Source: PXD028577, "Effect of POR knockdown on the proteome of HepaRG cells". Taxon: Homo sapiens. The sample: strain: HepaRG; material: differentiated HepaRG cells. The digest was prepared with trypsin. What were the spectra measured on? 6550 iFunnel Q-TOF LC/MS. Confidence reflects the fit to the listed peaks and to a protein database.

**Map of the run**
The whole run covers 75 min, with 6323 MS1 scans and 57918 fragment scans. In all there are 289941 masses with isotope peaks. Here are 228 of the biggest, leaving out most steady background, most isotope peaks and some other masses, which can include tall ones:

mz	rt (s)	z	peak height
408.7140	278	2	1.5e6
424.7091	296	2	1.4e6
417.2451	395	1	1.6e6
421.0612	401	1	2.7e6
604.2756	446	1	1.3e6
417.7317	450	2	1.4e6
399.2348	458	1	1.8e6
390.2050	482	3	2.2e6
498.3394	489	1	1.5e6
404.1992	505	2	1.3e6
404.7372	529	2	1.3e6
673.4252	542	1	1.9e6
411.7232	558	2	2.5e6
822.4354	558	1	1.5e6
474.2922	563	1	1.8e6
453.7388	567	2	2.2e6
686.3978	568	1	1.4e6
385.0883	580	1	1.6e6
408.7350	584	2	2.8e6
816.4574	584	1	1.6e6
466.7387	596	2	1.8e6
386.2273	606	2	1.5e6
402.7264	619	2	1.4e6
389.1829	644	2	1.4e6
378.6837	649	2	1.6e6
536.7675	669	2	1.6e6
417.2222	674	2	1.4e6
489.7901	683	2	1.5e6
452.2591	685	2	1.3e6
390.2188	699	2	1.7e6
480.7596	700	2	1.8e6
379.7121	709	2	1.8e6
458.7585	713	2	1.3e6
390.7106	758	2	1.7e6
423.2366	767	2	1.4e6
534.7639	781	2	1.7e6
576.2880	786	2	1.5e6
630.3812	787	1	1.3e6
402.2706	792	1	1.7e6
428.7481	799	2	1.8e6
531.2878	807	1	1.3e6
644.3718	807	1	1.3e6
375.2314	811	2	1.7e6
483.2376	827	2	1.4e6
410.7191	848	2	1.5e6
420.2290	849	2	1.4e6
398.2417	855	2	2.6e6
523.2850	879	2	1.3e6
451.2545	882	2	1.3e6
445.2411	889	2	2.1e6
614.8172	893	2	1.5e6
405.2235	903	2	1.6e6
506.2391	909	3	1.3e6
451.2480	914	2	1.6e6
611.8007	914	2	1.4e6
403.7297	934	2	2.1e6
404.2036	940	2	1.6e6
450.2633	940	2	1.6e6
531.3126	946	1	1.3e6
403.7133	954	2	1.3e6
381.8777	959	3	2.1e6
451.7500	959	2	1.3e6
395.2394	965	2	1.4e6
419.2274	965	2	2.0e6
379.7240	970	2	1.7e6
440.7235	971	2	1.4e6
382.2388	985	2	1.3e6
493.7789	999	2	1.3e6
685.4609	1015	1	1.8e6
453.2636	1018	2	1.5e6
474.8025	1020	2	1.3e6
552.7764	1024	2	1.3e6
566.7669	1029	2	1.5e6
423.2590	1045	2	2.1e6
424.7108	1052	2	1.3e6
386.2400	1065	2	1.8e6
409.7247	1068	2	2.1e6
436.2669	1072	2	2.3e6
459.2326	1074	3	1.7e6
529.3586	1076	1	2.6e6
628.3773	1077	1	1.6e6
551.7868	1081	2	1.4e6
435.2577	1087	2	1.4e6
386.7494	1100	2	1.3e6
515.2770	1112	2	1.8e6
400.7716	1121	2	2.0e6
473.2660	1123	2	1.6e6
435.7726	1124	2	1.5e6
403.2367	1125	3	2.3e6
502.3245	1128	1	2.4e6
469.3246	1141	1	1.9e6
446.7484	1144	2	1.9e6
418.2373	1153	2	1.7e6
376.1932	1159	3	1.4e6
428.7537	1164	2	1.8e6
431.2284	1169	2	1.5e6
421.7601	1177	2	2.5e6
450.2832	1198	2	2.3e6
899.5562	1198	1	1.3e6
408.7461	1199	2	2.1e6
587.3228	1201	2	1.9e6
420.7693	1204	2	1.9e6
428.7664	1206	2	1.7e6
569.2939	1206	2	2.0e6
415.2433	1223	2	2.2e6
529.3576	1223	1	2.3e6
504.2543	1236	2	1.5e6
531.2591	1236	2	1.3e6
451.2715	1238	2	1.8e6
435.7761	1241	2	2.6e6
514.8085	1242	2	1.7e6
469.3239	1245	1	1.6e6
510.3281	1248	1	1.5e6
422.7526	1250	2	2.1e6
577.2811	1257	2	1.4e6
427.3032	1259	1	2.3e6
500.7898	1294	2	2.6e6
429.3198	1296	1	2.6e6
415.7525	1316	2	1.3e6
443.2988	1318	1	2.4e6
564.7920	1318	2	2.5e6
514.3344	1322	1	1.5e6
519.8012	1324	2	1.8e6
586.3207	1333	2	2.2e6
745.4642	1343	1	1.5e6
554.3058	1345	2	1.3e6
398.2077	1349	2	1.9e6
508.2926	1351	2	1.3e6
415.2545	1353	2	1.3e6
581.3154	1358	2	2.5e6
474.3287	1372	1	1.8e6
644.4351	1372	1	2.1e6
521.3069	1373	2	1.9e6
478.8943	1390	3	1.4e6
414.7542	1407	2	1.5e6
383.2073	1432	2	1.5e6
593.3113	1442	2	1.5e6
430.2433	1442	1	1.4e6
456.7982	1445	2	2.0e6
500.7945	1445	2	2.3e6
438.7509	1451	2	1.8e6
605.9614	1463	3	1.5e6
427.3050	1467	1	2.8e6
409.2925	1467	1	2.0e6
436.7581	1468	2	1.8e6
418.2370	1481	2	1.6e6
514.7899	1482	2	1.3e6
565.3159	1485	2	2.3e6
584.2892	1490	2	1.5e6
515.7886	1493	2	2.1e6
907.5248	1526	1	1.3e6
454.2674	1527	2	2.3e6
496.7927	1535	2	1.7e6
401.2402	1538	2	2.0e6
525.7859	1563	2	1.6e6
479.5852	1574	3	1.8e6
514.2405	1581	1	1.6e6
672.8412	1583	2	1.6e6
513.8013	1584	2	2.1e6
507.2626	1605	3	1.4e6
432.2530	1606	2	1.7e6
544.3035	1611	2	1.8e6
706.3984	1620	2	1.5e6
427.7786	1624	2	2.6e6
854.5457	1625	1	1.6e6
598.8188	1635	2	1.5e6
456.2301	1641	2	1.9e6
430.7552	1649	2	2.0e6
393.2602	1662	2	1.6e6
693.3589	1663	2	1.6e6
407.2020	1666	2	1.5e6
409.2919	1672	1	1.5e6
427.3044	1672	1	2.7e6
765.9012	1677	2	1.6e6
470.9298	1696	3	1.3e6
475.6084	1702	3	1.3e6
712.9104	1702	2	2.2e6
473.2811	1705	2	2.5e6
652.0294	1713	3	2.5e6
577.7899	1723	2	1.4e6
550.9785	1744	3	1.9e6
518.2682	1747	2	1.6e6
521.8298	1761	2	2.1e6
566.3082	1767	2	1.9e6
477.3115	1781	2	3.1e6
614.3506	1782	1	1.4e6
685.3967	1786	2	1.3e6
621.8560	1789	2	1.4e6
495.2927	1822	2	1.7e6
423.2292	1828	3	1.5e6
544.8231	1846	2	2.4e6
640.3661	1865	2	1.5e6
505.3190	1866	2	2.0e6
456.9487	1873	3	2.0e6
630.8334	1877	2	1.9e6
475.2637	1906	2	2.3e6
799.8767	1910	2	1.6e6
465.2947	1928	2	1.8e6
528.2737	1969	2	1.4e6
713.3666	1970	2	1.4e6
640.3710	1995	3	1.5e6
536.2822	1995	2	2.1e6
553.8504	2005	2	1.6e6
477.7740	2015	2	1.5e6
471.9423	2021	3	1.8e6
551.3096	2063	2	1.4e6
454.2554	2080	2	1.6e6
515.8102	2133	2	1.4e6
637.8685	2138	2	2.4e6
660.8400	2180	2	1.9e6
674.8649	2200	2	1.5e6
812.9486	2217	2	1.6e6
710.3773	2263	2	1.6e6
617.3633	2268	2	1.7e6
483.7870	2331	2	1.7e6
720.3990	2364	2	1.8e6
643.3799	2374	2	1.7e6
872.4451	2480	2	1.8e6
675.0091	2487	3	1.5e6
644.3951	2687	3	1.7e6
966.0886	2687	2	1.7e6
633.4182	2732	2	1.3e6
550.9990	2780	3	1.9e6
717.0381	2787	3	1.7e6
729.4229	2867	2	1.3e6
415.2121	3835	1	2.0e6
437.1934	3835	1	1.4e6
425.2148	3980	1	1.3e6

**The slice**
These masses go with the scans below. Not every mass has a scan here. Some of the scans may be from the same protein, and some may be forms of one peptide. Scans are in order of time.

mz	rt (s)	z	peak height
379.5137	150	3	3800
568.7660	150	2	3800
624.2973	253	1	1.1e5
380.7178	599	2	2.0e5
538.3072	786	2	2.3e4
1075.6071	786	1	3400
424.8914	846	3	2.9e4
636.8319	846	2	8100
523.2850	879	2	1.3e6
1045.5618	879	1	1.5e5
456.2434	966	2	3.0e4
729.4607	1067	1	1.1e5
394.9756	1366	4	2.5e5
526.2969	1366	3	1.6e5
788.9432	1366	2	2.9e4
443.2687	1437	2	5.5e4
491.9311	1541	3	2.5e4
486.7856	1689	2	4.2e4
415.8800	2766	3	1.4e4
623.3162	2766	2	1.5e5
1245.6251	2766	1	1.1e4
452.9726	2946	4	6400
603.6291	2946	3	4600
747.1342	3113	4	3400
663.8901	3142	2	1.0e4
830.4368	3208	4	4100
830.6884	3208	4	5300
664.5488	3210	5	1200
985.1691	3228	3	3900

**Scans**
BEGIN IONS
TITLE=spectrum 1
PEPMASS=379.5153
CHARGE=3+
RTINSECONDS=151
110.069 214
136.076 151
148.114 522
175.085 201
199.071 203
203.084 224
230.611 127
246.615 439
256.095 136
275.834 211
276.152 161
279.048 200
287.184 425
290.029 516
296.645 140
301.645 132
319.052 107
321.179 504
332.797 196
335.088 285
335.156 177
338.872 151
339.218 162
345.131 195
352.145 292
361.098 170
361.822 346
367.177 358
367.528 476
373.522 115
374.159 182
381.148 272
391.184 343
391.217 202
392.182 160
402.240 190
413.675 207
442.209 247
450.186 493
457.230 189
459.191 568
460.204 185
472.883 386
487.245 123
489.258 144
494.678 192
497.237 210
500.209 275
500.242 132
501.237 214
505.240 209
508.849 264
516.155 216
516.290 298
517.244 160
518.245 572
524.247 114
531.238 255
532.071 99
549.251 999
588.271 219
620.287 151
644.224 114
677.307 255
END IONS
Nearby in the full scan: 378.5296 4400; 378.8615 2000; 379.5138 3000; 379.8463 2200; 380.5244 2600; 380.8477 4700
Assigned peaks:
y5 549.251
y4²⁺ 246.615
y3 391.184
b5-NH3 500.209
y7 677.307
y5-H2O 531.238
b4-H2O 442.209
b6 588.271
y9-H2O²⁺ 460.204
y3-NH3 374.159
y2 276.152
b5 517.244
y6 620.287
y6-H2O²⁺ 301.645
b4²⁺ 230.611
Sequences that fit: {"KAMEGAGTDEK": "99%"}

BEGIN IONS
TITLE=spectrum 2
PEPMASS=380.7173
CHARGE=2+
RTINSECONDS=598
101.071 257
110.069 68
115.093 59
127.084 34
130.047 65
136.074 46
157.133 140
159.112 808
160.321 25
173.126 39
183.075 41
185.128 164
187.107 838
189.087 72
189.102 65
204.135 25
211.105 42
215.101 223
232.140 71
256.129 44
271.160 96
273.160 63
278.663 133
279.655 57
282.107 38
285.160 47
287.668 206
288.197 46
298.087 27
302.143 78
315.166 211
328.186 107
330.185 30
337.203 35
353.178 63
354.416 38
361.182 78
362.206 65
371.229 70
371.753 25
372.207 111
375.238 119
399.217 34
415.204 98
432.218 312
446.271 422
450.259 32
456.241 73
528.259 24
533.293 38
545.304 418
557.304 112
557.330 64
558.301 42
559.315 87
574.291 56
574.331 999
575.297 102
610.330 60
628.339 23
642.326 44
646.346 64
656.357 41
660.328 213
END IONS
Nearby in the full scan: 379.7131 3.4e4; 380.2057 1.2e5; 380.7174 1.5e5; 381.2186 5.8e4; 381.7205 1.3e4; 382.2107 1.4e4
Assigned peaks:
y5 574.331
b2 187.107
a2 159.112
y4 446.271
imm. Q 101.071
b3 315.166
y5²⁺ 287.668
y5-H2O²⁺ 278.663
y3 375.238
y5-NH3 557.304
prec-NH3²⁺ 372.207
y6²⁺ 337.203
Sequences that fit: {"SVQASLR": "85%"}

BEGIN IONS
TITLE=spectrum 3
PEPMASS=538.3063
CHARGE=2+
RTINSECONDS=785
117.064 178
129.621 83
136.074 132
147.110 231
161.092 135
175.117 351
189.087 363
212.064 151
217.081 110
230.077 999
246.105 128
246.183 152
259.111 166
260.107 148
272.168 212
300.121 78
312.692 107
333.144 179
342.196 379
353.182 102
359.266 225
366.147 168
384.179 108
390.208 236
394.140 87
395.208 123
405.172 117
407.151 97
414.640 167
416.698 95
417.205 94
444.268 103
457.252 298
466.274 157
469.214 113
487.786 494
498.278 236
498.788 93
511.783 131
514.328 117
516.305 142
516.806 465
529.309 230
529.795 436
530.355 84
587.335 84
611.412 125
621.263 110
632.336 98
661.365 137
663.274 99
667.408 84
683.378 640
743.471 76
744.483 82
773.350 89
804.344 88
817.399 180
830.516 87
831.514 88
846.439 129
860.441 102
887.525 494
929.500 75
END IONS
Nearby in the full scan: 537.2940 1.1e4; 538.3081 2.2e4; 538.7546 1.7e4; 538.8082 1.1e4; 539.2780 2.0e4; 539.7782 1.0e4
Assigned peaks:
y8 887.525
y9²⁺ 487.786
prec-NH3²⁺ 529.795
b2 189.087
y1 147.110
prec-H2O²⁺ 529.309
y3 359.266
y2 246.183
a2 161.092
b3 246.105
y8²⁺ 444.268
y7 iso1 831.514
y7 830.516
b9 929.500
Sequences that fit: {"TSGNSVK[Carbamyl]IVK": "85%"}

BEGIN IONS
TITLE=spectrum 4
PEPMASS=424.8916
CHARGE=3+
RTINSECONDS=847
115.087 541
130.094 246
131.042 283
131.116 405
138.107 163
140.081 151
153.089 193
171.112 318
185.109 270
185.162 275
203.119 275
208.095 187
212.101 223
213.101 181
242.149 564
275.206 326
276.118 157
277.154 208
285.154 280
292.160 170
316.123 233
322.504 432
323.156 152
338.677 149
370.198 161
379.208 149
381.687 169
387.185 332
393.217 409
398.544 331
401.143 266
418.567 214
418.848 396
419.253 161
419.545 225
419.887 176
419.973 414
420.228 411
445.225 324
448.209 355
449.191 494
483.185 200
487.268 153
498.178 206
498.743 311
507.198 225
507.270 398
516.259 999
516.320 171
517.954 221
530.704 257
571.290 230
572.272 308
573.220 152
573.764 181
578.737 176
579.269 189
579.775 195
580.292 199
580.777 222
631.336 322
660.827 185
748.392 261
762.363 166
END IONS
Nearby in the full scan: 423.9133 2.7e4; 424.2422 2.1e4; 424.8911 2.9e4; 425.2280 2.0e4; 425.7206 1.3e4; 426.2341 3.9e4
Assigned peaks:
y10²⁺ 516.259
b2 242.149
y2 275.206
y8²⁺ 445.225
y11-H2O²⁺ 571.290
y11²⁺ 580.292
y2²⁺ 138.107
Sequences that fit: {"LQAAVDGPMDKK": "90%"}

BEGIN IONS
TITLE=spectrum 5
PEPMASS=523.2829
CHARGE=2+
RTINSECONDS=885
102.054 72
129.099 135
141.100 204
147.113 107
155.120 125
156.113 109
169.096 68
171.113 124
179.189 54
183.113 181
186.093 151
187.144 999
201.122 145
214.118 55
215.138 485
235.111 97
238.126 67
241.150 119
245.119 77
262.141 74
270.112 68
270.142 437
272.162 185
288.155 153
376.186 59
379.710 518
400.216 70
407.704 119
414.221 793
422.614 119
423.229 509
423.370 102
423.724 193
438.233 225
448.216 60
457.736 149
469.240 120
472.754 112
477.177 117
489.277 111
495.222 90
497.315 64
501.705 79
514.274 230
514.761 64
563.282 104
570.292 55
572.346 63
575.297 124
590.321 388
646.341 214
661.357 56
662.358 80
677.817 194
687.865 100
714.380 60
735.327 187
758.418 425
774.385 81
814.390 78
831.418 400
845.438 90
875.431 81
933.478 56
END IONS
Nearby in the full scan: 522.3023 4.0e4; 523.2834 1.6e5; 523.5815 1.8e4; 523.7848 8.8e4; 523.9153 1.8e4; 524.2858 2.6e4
Assigned peaks:
a2 187.144
b2 215.138
y8 831.418
prec-H2O²⁺ 514.274
y6 646.341
b3 272.162
y5²⁺ 288.155
y5 575.297
y8-NH3²⁺ 407.704
y9²⁺ 472.754
y1 147.113
y7 774.385
y8-NH3 814.390
y2 262.141
imm. E 102.054
b4 400.216
prec-NH3²⁺ 514.761
Sequences that fit: {"TLGQAEALDK": "90%"}
Probable second peptide in the scan: LSSPATLNSR [z=2] - b2 201.122, y4 489.277, y5 590.321, y6 661.357, y7 758.418

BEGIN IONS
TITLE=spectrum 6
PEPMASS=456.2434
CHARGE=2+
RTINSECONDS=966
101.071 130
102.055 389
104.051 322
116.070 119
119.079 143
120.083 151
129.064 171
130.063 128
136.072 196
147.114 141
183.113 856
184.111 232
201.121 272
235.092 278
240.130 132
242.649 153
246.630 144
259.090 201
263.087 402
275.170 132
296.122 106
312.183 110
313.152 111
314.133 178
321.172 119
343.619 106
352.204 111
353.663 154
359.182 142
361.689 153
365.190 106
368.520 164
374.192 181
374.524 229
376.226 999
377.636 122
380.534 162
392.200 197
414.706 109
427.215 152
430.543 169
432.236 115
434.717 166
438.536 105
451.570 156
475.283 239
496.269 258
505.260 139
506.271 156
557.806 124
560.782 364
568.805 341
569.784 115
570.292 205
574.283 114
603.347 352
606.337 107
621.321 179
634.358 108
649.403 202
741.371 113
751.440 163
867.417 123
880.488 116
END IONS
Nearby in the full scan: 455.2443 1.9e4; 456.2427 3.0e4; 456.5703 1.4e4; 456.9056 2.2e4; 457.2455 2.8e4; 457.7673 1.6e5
Assigned peaks: none
Sequences that fit: unidentified

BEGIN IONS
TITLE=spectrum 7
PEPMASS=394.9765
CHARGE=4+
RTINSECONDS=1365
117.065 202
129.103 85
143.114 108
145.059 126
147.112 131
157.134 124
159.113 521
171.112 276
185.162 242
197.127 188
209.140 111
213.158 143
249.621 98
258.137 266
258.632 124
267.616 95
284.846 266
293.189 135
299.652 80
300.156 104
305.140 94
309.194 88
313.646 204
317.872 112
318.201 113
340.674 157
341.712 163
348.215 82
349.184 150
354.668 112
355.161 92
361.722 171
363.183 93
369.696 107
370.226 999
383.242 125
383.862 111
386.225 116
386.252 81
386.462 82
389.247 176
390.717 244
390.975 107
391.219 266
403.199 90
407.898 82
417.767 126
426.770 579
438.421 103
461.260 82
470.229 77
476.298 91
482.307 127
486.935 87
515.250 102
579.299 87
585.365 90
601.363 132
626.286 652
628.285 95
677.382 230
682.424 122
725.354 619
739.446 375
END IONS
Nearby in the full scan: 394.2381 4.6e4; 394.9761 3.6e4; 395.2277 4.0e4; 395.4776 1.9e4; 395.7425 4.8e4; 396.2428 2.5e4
Assigned peaks:
y7²⁺ 370.226
b6 626.286
b7 725.354
y8²⁺ 426.770
y7 739.446
LG internal 171.112
y8³⁺ 284.846
prec-NH3⁴⁺ 390.717
b6²⁺ 313.646
GS-CO internal 117.065
y6²⁺ 341.712
VL internal 213.158
y1 147.112
y4 482.307
GS internal 145.059
y8-H2O²⁺ 417.767
y3 383.242
y6 682.424
b7-NH3²⁺ 354.668
y9³⁺ 317.872
b5²⁺ 249.621
b6-NH3²⁺ 305.140
b7²⁺ 363.183
y9²⁺ 476.298
y1-H2O 129.103
Sequences that fit: {"TTHTGQVLGSLVHVK": "99%"}

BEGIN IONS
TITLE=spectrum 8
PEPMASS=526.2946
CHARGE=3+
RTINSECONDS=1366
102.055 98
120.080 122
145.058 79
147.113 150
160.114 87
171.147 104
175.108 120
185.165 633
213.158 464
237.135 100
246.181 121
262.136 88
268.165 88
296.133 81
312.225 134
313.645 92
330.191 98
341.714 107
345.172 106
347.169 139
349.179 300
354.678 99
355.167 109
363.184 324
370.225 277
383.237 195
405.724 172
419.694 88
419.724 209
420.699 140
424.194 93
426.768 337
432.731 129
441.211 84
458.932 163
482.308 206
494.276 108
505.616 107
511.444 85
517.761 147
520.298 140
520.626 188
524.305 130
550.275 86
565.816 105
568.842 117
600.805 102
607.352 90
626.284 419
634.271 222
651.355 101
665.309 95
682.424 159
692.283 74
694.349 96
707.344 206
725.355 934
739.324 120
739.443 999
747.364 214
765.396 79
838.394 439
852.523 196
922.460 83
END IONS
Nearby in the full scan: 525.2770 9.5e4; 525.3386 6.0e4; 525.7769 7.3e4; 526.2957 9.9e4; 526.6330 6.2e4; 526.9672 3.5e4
Same neutral mass as scan 7, in a different charge state and at about the same time. Recurring here: that scan's y1, y3, y4, y6, y6²⁺, y7, y7²⁺ and y8²⁺.
Assigned peaks:
y7 739.443
b7 725.355
VL-CO internal 185.165
VL internal 213.158
b6 626.284
y8²⁺ 426.768
b7²⁺ 363.184
y7²⁺ 370.225
b8²⁺ 419.724
y4 482.308
b7-H2O 707.344
y8 852.523
y3 383.237
prec-NH3³⁺ 520.626
y13³⁺ 458.932
y6 682.424
y1 147.113
prec-H2O³⁺ 520.298
y2 246.181
a2 175.108
y11²⁺ 568.842
y6²⁺ 341.714
VH internal 237.135
HTGQ internal 424.194
b6²⁺ 313.645
b4 441.211
HTG internal 296.133
Sequences that fit: {"TTHTGQVLGSLVHVK": "90%"}

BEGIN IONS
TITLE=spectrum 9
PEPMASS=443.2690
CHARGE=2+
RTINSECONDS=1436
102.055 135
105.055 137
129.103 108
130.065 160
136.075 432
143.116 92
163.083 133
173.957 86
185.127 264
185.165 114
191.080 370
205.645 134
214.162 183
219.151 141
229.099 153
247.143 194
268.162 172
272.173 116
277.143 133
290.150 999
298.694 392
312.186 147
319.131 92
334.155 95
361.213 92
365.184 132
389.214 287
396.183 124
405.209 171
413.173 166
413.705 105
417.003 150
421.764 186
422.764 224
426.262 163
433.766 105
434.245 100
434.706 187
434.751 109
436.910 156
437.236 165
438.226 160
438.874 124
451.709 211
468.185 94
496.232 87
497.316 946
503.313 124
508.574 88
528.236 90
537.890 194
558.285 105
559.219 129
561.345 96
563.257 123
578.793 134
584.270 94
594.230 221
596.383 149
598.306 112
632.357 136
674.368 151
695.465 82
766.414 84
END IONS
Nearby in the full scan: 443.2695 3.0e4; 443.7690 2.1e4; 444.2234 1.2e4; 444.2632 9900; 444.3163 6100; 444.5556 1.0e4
Assigned peaks:
b2 290.150
y4 497.316
y5²⁺ 298.694
b1 191.080
b3 389.214
y5 596.383
a1 163.083
y2 272.173
prec-NH3²⁺ 434.751
y6 695.465
Sequences that fit: {"[Carbamyl]-FVVPKPR": "80%"}

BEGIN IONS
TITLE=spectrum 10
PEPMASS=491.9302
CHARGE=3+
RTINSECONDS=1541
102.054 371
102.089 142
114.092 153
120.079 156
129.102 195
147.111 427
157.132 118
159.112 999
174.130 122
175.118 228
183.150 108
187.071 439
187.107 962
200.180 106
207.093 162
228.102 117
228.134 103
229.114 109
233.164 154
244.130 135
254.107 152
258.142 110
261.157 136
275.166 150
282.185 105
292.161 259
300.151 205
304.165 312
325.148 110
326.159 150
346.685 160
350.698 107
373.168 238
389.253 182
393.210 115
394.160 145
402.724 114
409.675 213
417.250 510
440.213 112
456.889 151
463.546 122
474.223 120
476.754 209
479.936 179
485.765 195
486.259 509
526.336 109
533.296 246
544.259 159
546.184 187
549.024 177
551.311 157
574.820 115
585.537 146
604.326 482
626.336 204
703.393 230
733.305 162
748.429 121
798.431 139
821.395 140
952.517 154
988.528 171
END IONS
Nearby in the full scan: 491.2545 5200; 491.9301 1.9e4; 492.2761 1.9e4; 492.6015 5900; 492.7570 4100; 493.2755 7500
Assigned peaks:
a2 159.112
b2 187.107
b5 486.259
y5 604.326
y1 147.111
imm. E 102.054
b4 373.168
y6 703.393
GEL internal 300.151
y9-H2O²⁺ 485.765
y1-H2O 129.102
y9 988.528
y10²⁺ 551.311
y2 275.166
b3 244.130
y7²⁺ 402.724
y2-NH3 258.142
Sequences that fit: {"SVGELPSTVESLQK": "99%"}

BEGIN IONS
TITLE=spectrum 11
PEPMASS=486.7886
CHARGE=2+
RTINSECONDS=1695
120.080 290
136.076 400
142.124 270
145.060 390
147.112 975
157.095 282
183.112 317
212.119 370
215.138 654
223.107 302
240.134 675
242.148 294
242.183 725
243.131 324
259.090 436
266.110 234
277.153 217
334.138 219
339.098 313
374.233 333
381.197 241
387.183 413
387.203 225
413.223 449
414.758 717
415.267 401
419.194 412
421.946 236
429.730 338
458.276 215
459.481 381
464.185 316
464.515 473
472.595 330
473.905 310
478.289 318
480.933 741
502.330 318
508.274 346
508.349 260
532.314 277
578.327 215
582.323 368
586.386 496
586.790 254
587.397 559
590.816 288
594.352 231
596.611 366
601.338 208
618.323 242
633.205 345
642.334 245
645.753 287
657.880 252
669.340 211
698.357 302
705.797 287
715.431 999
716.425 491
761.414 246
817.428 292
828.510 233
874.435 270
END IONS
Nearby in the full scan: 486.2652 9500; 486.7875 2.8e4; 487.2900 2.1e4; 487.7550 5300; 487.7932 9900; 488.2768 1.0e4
Assigned peaks:
y6 715.431
y1 147.112
y2-H2O 242.183
y7²⁺ 414.758
b3-H2O 240.134
y5 586.386
b4 387.183
b2 145.060
y3 374.233
y7 828.510
y8²⁺ 458.276
Sequences that fit: {"GSLEVLNLK": "99%"}

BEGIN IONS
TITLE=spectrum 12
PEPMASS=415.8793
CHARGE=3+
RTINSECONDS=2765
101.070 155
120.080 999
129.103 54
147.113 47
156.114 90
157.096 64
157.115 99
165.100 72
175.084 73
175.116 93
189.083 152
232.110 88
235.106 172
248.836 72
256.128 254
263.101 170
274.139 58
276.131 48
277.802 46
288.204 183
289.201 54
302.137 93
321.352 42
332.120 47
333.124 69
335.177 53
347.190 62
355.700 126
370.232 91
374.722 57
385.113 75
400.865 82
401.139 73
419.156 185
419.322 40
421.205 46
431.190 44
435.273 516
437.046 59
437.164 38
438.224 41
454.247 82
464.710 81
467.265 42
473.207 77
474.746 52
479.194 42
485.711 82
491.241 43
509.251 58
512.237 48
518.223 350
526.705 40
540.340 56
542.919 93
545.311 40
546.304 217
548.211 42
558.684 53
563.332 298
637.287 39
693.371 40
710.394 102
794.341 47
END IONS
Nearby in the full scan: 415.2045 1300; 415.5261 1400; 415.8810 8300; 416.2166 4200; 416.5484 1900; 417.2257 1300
Assigned peaks:
imm. F 120.080
y3 435.273
b5-H2O 518.223
y4 563.332
SSV-H2O internal 256.128
y4-NH3 546.304
b4-H2O 419.156
y2 288.204
a2 235.106
b2 263.101
imm. Q 101.070
y5²⁺ 355.700
y5 710.394
y1 175.116
y5-NH3²⁺ 347.190
SSV internal 274.139
FQ internal 276.131
b3-H2O 332.120
b7-NH3 794.341
FSSV internal 421.205
y5-NH3 693.371
b4 437.164
Sequences that fit: {"DFSSVFQFLR": "99%"}

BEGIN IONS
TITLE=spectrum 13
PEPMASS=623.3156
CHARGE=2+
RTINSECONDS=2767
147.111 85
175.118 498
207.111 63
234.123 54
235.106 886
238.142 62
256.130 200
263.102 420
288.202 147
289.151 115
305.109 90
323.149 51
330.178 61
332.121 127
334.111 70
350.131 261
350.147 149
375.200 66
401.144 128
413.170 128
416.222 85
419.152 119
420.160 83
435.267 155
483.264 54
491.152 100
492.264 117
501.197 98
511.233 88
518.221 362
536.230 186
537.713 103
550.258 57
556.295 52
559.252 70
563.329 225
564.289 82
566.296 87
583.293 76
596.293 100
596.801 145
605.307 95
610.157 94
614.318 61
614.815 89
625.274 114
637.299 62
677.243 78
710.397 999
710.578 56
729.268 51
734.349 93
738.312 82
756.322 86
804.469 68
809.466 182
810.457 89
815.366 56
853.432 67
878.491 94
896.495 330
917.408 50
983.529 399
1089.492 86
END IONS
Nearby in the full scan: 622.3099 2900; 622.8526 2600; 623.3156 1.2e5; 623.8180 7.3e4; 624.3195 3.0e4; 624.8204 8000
The same neutral mass as scan 12, at another charge and at about the same time. Shared peaks include that scan's b2, y1, y2, y3, y4 and y5.
Assigned peaks:
y5 710.397
a2 235.106
y1 175.118
b2 263.102
y8 983.529
b5-H2O 518.221
y7 896.495
b3 350.131
y4 563.329
b5 536.230
y6 809.466
y3 435.267
y2 288.202
b3-H2O 332.121
b4-H2O 419.152
y8²⁺ 492.264
y7-H2O 878.491
prec-H2O²⁺ iso1 614.815
VFQ internal 375.200
prec-H2O²⁺ 614.318
y8-H2O²⁺ 483.264
Sequences that fit: {"DFSSVFQFLR": "99%"}

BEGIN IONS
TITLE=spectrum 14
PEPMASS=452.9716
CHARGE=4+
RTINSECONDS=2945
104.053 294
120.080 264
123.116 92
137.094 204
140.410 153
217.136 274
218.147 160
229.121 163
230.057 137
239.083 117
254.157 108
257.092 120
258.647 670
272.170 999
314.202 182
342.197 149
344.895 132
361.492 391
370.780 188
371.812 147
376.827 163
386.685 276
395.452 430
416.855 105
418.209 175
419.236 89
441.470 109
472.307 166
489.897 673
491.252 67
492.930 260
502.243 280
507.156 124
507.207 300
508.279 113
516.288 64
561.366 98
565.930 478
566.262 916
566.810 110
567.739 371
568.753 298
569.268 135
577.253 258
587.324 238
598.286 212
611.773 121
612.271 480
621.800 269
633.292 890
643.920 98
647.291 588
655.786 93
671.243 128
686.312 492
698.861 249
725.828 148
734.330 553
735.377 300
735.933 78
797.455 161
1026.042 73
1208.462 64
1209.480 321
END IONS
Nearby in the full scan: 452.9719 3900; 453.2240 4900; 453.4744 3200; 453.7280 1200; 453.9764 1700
Assigned peaks:
y2 272.170
y10-H2O²⁺ 633.292
y4²⁺ 258.647
y12²⁺ 734.330
y9²⁺ 568.753
imm. F 120.080
y5 587.324
a3 314.202
b2 229.121
y7 797.455
b3 342.197
y12-NH3²⁺ 725.828
b5-H2O 508.279
y2-H2O 254.157
y3 419.236
y4 516.288
Sequences that fit: {"IDIPSFDWPIAPFPR and a calcium ion in place of two protons (+37.947 Da), position not fixed by the fragments": "90%"}

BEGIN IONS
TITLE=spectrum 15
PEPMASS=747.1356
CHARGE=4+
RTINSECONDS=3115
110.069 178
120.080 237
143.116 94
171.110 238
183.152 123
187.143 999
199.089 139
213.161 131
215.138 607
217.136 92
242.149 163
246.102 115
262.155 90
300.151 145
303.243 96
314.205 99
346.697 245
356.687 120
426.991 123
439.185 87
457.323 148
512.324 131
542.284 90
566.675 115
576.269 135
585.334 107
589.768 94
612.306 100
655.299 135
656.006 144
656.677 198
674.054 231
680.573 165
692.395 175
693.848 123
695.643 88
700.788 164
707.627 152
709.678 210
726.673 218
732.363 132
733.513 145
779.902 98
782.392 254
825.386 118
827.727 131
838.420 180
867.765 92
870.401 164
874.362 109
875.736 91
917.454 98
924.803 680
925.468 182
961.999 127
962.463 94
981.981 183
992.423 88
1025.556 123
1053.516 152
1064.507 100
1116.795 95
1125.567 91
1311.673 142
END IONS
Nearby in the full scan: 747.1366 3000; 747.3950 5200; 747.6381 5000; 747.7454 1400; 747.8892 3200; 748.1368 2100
Assigned peaks:
a2 187.143
b2 215.138
y6²⁺ 346.697
imm. F 120.080
y6 692.395
b19-H2O²⁺ 1053.516
ADL internal 300.151
y9 1025.556
PIFQV internal 585.334
b3 314.205
y16²⁺ 917.454
y10²⁺ 589.768
y23³⁺ 867.765
Sequences that fit: {"TIVAINKDPEAPIFQVADYGIVADLFK plus a calcium ion in place of two protons (+37.947 Da), site not determined": "40%"}

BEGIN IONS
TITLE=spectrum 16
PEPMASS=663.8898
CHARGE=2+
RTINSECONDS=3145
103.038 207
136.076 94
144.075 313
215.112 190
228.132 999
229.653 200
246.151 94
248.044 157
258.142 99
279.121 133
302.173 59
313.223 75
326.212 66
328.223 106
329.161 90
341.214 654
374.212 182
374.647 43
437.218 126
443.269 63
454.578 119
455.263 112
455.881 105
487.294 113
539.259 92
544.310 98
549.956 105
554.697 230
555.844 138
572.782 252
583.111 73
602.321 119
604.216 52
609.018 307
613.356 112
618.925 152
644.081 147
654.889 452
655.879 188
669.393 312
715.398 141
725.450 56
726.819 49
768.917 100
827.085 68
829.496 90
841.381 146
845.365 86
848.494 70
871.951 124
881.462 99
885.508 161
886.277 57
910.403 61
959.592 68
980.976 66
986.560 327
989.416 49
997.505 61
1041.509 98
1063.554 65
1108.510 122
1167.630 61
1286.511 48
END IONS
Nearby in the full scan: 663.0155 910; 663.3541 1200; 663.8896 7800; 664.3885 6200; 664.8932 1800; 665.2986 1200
Assigned peaks:
b2 228.132
b3 341.214
y9 986.560
y3 374.212
y8 885.508
y6 715.398
y5 602.321
y4 487.294
LLT internal 328.223
y2 246.151
a3 313.223
b7 725.450
Sequences that fit: {"[Carbamyl]-ALLTGLLDLQAR": "85%"}

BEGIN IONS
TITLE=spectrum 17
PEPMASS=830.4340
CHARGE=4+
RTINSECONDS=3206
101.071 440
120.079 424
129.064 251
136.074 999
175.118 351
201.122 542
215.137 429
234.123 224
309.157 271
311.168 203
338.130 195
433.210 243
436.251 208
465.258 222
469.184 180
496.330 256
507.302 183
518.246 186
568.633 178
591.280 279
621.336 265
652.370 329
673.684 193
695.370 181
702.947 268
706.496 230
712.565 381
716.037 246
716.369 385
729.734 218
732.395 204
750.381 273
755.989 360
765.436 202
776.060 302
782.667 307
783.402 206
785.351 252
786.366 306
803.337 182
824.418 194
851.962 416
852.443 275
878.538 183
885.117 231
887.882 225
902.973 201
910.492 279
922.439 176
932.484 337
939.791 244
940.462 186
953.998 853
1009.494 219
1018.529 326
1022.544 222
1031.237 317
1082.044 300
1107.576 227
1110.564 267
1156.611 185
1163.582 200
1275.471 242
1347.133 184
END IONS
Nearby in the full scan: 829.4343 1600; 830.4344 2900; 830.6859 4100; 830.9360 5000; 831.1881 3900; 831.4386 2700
Assigned peaks:
imm. Y 136.074
y17²⁺ 953.998
a2 201.122
imm. Q 101.071
imm. F 120.079
y15²⁺ 851.962
y12²⁺ 716.369
y1 175.118
y20³⁺ 776.060
y19²⁺ 1082.044
y9 1110.564
b6-NH3 621.336
y18-NH3²⁺ 1009.494
y20²⁺ 1163.582
b10 1156.611
Sequences that fit: {"DLPAQLLELYQQGFSLAALHPFVQPTHER": "90%"}

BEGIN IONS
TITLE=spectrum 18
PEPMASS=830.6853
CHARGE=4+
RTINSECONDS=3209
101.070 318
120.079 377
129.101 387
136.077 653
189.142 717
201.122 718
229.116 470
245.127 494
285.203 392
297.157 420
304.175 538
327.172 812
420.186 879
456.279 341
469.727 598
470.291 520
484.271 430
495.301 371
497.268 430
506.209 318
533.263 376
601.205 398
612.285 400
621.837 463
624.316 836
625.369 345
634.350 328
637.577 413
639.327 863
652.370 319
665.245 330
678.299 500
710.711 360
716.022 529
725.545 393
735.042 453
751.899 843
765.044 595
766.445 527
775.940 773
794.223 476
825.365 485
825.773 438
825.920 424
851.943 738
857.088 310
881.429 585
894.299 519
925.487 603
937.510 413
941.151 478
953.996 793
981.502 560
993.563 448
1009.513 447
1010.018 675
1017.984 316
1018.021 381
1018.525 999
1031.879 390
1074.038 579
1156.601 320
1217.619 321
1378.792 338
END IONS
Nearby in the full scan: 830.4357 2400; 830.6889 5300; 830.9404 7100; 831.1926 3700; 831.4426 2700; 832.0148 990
Assigned peaks:
y18²⁺ iso1 1018.525
YQQ internal 420.186
y5 639.327
y13²⁺ 751.899
y10²⁺ 624.316
y17²⁺ 953.996
y15²⁺ 851.943
a2 201.122
y18-NH3²⁺ iso1 1010.018
imm. Y 136.077
y16²⁺ 925.487
b2 229.116
b9 993.563
y18-NH3²⁺ 1009.513
prec-H2O⁴⁺ 825.920
PAQ internal 297.157
y18²⁺ 1018.021
imm. F 120.079
imm. Q 101.070
Sequences that fit: {"DLPAQLLELYQQGFSLAALHPFVQPTHER selected as M+1": "75%", "DLPAQLLELYQQ[Deamidated]GFSLAALHPFVQPTHER": "5%"}

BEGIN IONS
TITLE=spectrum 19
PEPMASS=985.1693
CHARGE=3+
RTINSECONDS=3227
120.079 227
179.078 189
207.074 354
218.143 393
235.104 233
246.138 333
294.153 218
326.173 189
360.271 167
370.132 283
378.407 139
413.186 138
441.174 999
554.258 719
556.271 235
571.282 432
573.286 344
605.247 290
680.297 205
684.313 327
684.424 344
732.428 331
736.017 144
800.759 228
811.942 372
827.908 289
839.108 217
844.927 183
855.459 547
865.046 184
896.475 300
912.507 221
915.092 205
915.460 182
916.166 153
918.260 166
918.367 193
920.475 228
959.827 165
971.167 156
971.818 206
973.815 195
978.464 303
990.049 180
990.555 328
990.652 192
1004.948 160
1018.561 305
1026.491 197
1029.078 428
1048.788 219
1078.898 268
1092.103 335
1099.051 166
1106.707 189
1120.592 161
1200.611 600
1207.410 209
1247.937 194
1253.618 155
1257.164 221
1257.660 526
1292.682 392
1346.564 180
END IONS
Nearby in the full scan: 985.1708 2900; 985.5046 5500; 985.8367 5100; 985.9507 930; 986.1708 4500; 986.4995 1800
Assigned peaks:
b3 441.174
b4 554.258
y23²⁺ 1200.611
y16²⁺ 855.459
y24²⁺ iso1 1257.660
y25²⁺ 1292.682
y15²⁺ 811.942
b1 207.074
y6 684.424
y21²⁺ 1092.103
y19²⁺ iso1 990.555
y20²⁺ 1018.561
b2 370.132
imm. F 120.079
y24²⁺ 1257.164
b7 918.367
a1 179.078
y19²⁺ 990.049
y22²⁺ 1120.592
a3 413.186
Sequences that fit: {"[Carbamyl]-YYALC[Carbamidomethyl]GFGGVLSC[Carbamidomethyl]GLTHTAVVPLDLVK": "40%"}

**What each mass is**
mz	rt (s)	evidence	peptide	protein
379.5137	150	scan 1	KAMEGAGTDEK	ANXA6
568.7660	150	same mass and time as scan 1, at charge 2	KAMEGAGTDEK	ANXA6
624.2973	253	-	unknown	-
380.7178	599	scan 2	SVQASLR	SUSD2
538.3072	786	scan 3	TSGNSVK[Carbamyl]IVK	ATP5F1EP2
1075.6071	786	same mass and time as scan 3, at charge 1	TSGNSVK[Carbamyl]IVK	ATP5F1EP2
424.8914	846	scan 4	LQAAVDGPMDKK	BCAP31
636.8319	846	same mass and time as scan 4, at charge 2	LQAAVDGPMDKK	BCAP31
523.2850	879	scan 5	TLGQAEALDK	AK4
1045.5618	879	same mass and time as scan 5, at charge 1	TLGQAEALDK	AK4
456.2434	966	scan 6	unknown	-
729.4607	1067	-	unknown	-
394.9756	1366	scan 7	TTHTGQVLGSLVHVK	CES2
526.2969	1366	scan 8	TTHTGQVLGSLVHVK	CES2
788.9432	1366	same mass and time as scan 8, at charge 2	TTHTGQVLGSLVHVK	CES2
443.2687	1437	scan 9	[Carbamyl]-FVVPKPR (uncertain)	SLC25A3, if the peptide is right
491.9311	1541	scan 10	SVGELPSTVESLQK	CKAP4
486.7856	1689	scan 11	GSLEVLNLK	SBDS
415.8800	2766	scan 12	DFSSVFQFLR	HIBADH
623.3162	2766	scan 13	DFSSVFQFLR	HIBADH
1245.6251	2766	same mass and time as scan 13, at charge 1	DFSSVFQFLR	HIBADH
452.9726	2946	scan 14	IDIPSFDWPIAPFPR + a calcium ion in place of two protons (+37.947 Da) (site open)	ABAT
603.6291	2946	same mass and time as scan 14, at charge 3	IDIPSFDWPIAPFPR and a calcium ion in place of two protons (+37.947 Da), position not fixed by the fragments	ABAT
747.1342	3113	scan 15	TIVAINKDPEAPIFQVADYGIVADLFK, carrying a calcium ion in place of two protons (+37.947 Da) at an undetermined site (only a guess)	ETFA, if the peptide is right
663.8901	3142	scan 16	[Carbamyl]-ALLTGLLDLQAR	ABAT
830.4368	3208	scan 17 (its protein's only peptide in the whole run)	DLPAQLLELYQQGFSLAALHPFVQPTHER	RFTN1 (rests on one peptide)
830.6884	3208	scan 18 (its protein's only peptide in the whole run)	DLPAQLLELYQQGFSLAALHPFVQPTHER selected as M+1 (uncertain)	RFTN1, if the peptide is right (rests on one peptide)
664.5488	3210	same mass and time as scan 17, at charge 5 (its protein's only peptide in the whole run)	DLPAQLLELYQQGFSLAALHPFVQPTHER	RFTN1 (rests on one peptide)
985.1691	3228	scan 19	[Carbamyl]-YYALC[Carbamidomethyl]GFGGVLSC[Carbamidomethyl]GLTHTAVVPLDLVK (only a guess)	a variant or close relative of SLC25A3, if the peptide is right

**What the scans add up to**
- Scans 14 and 16: 2 peptides of 4-aminobutyrate aminotransferase, mitochondrial (ABAT, P80404). These scans cover residues 236-250 and 414-425 of its 500 residues.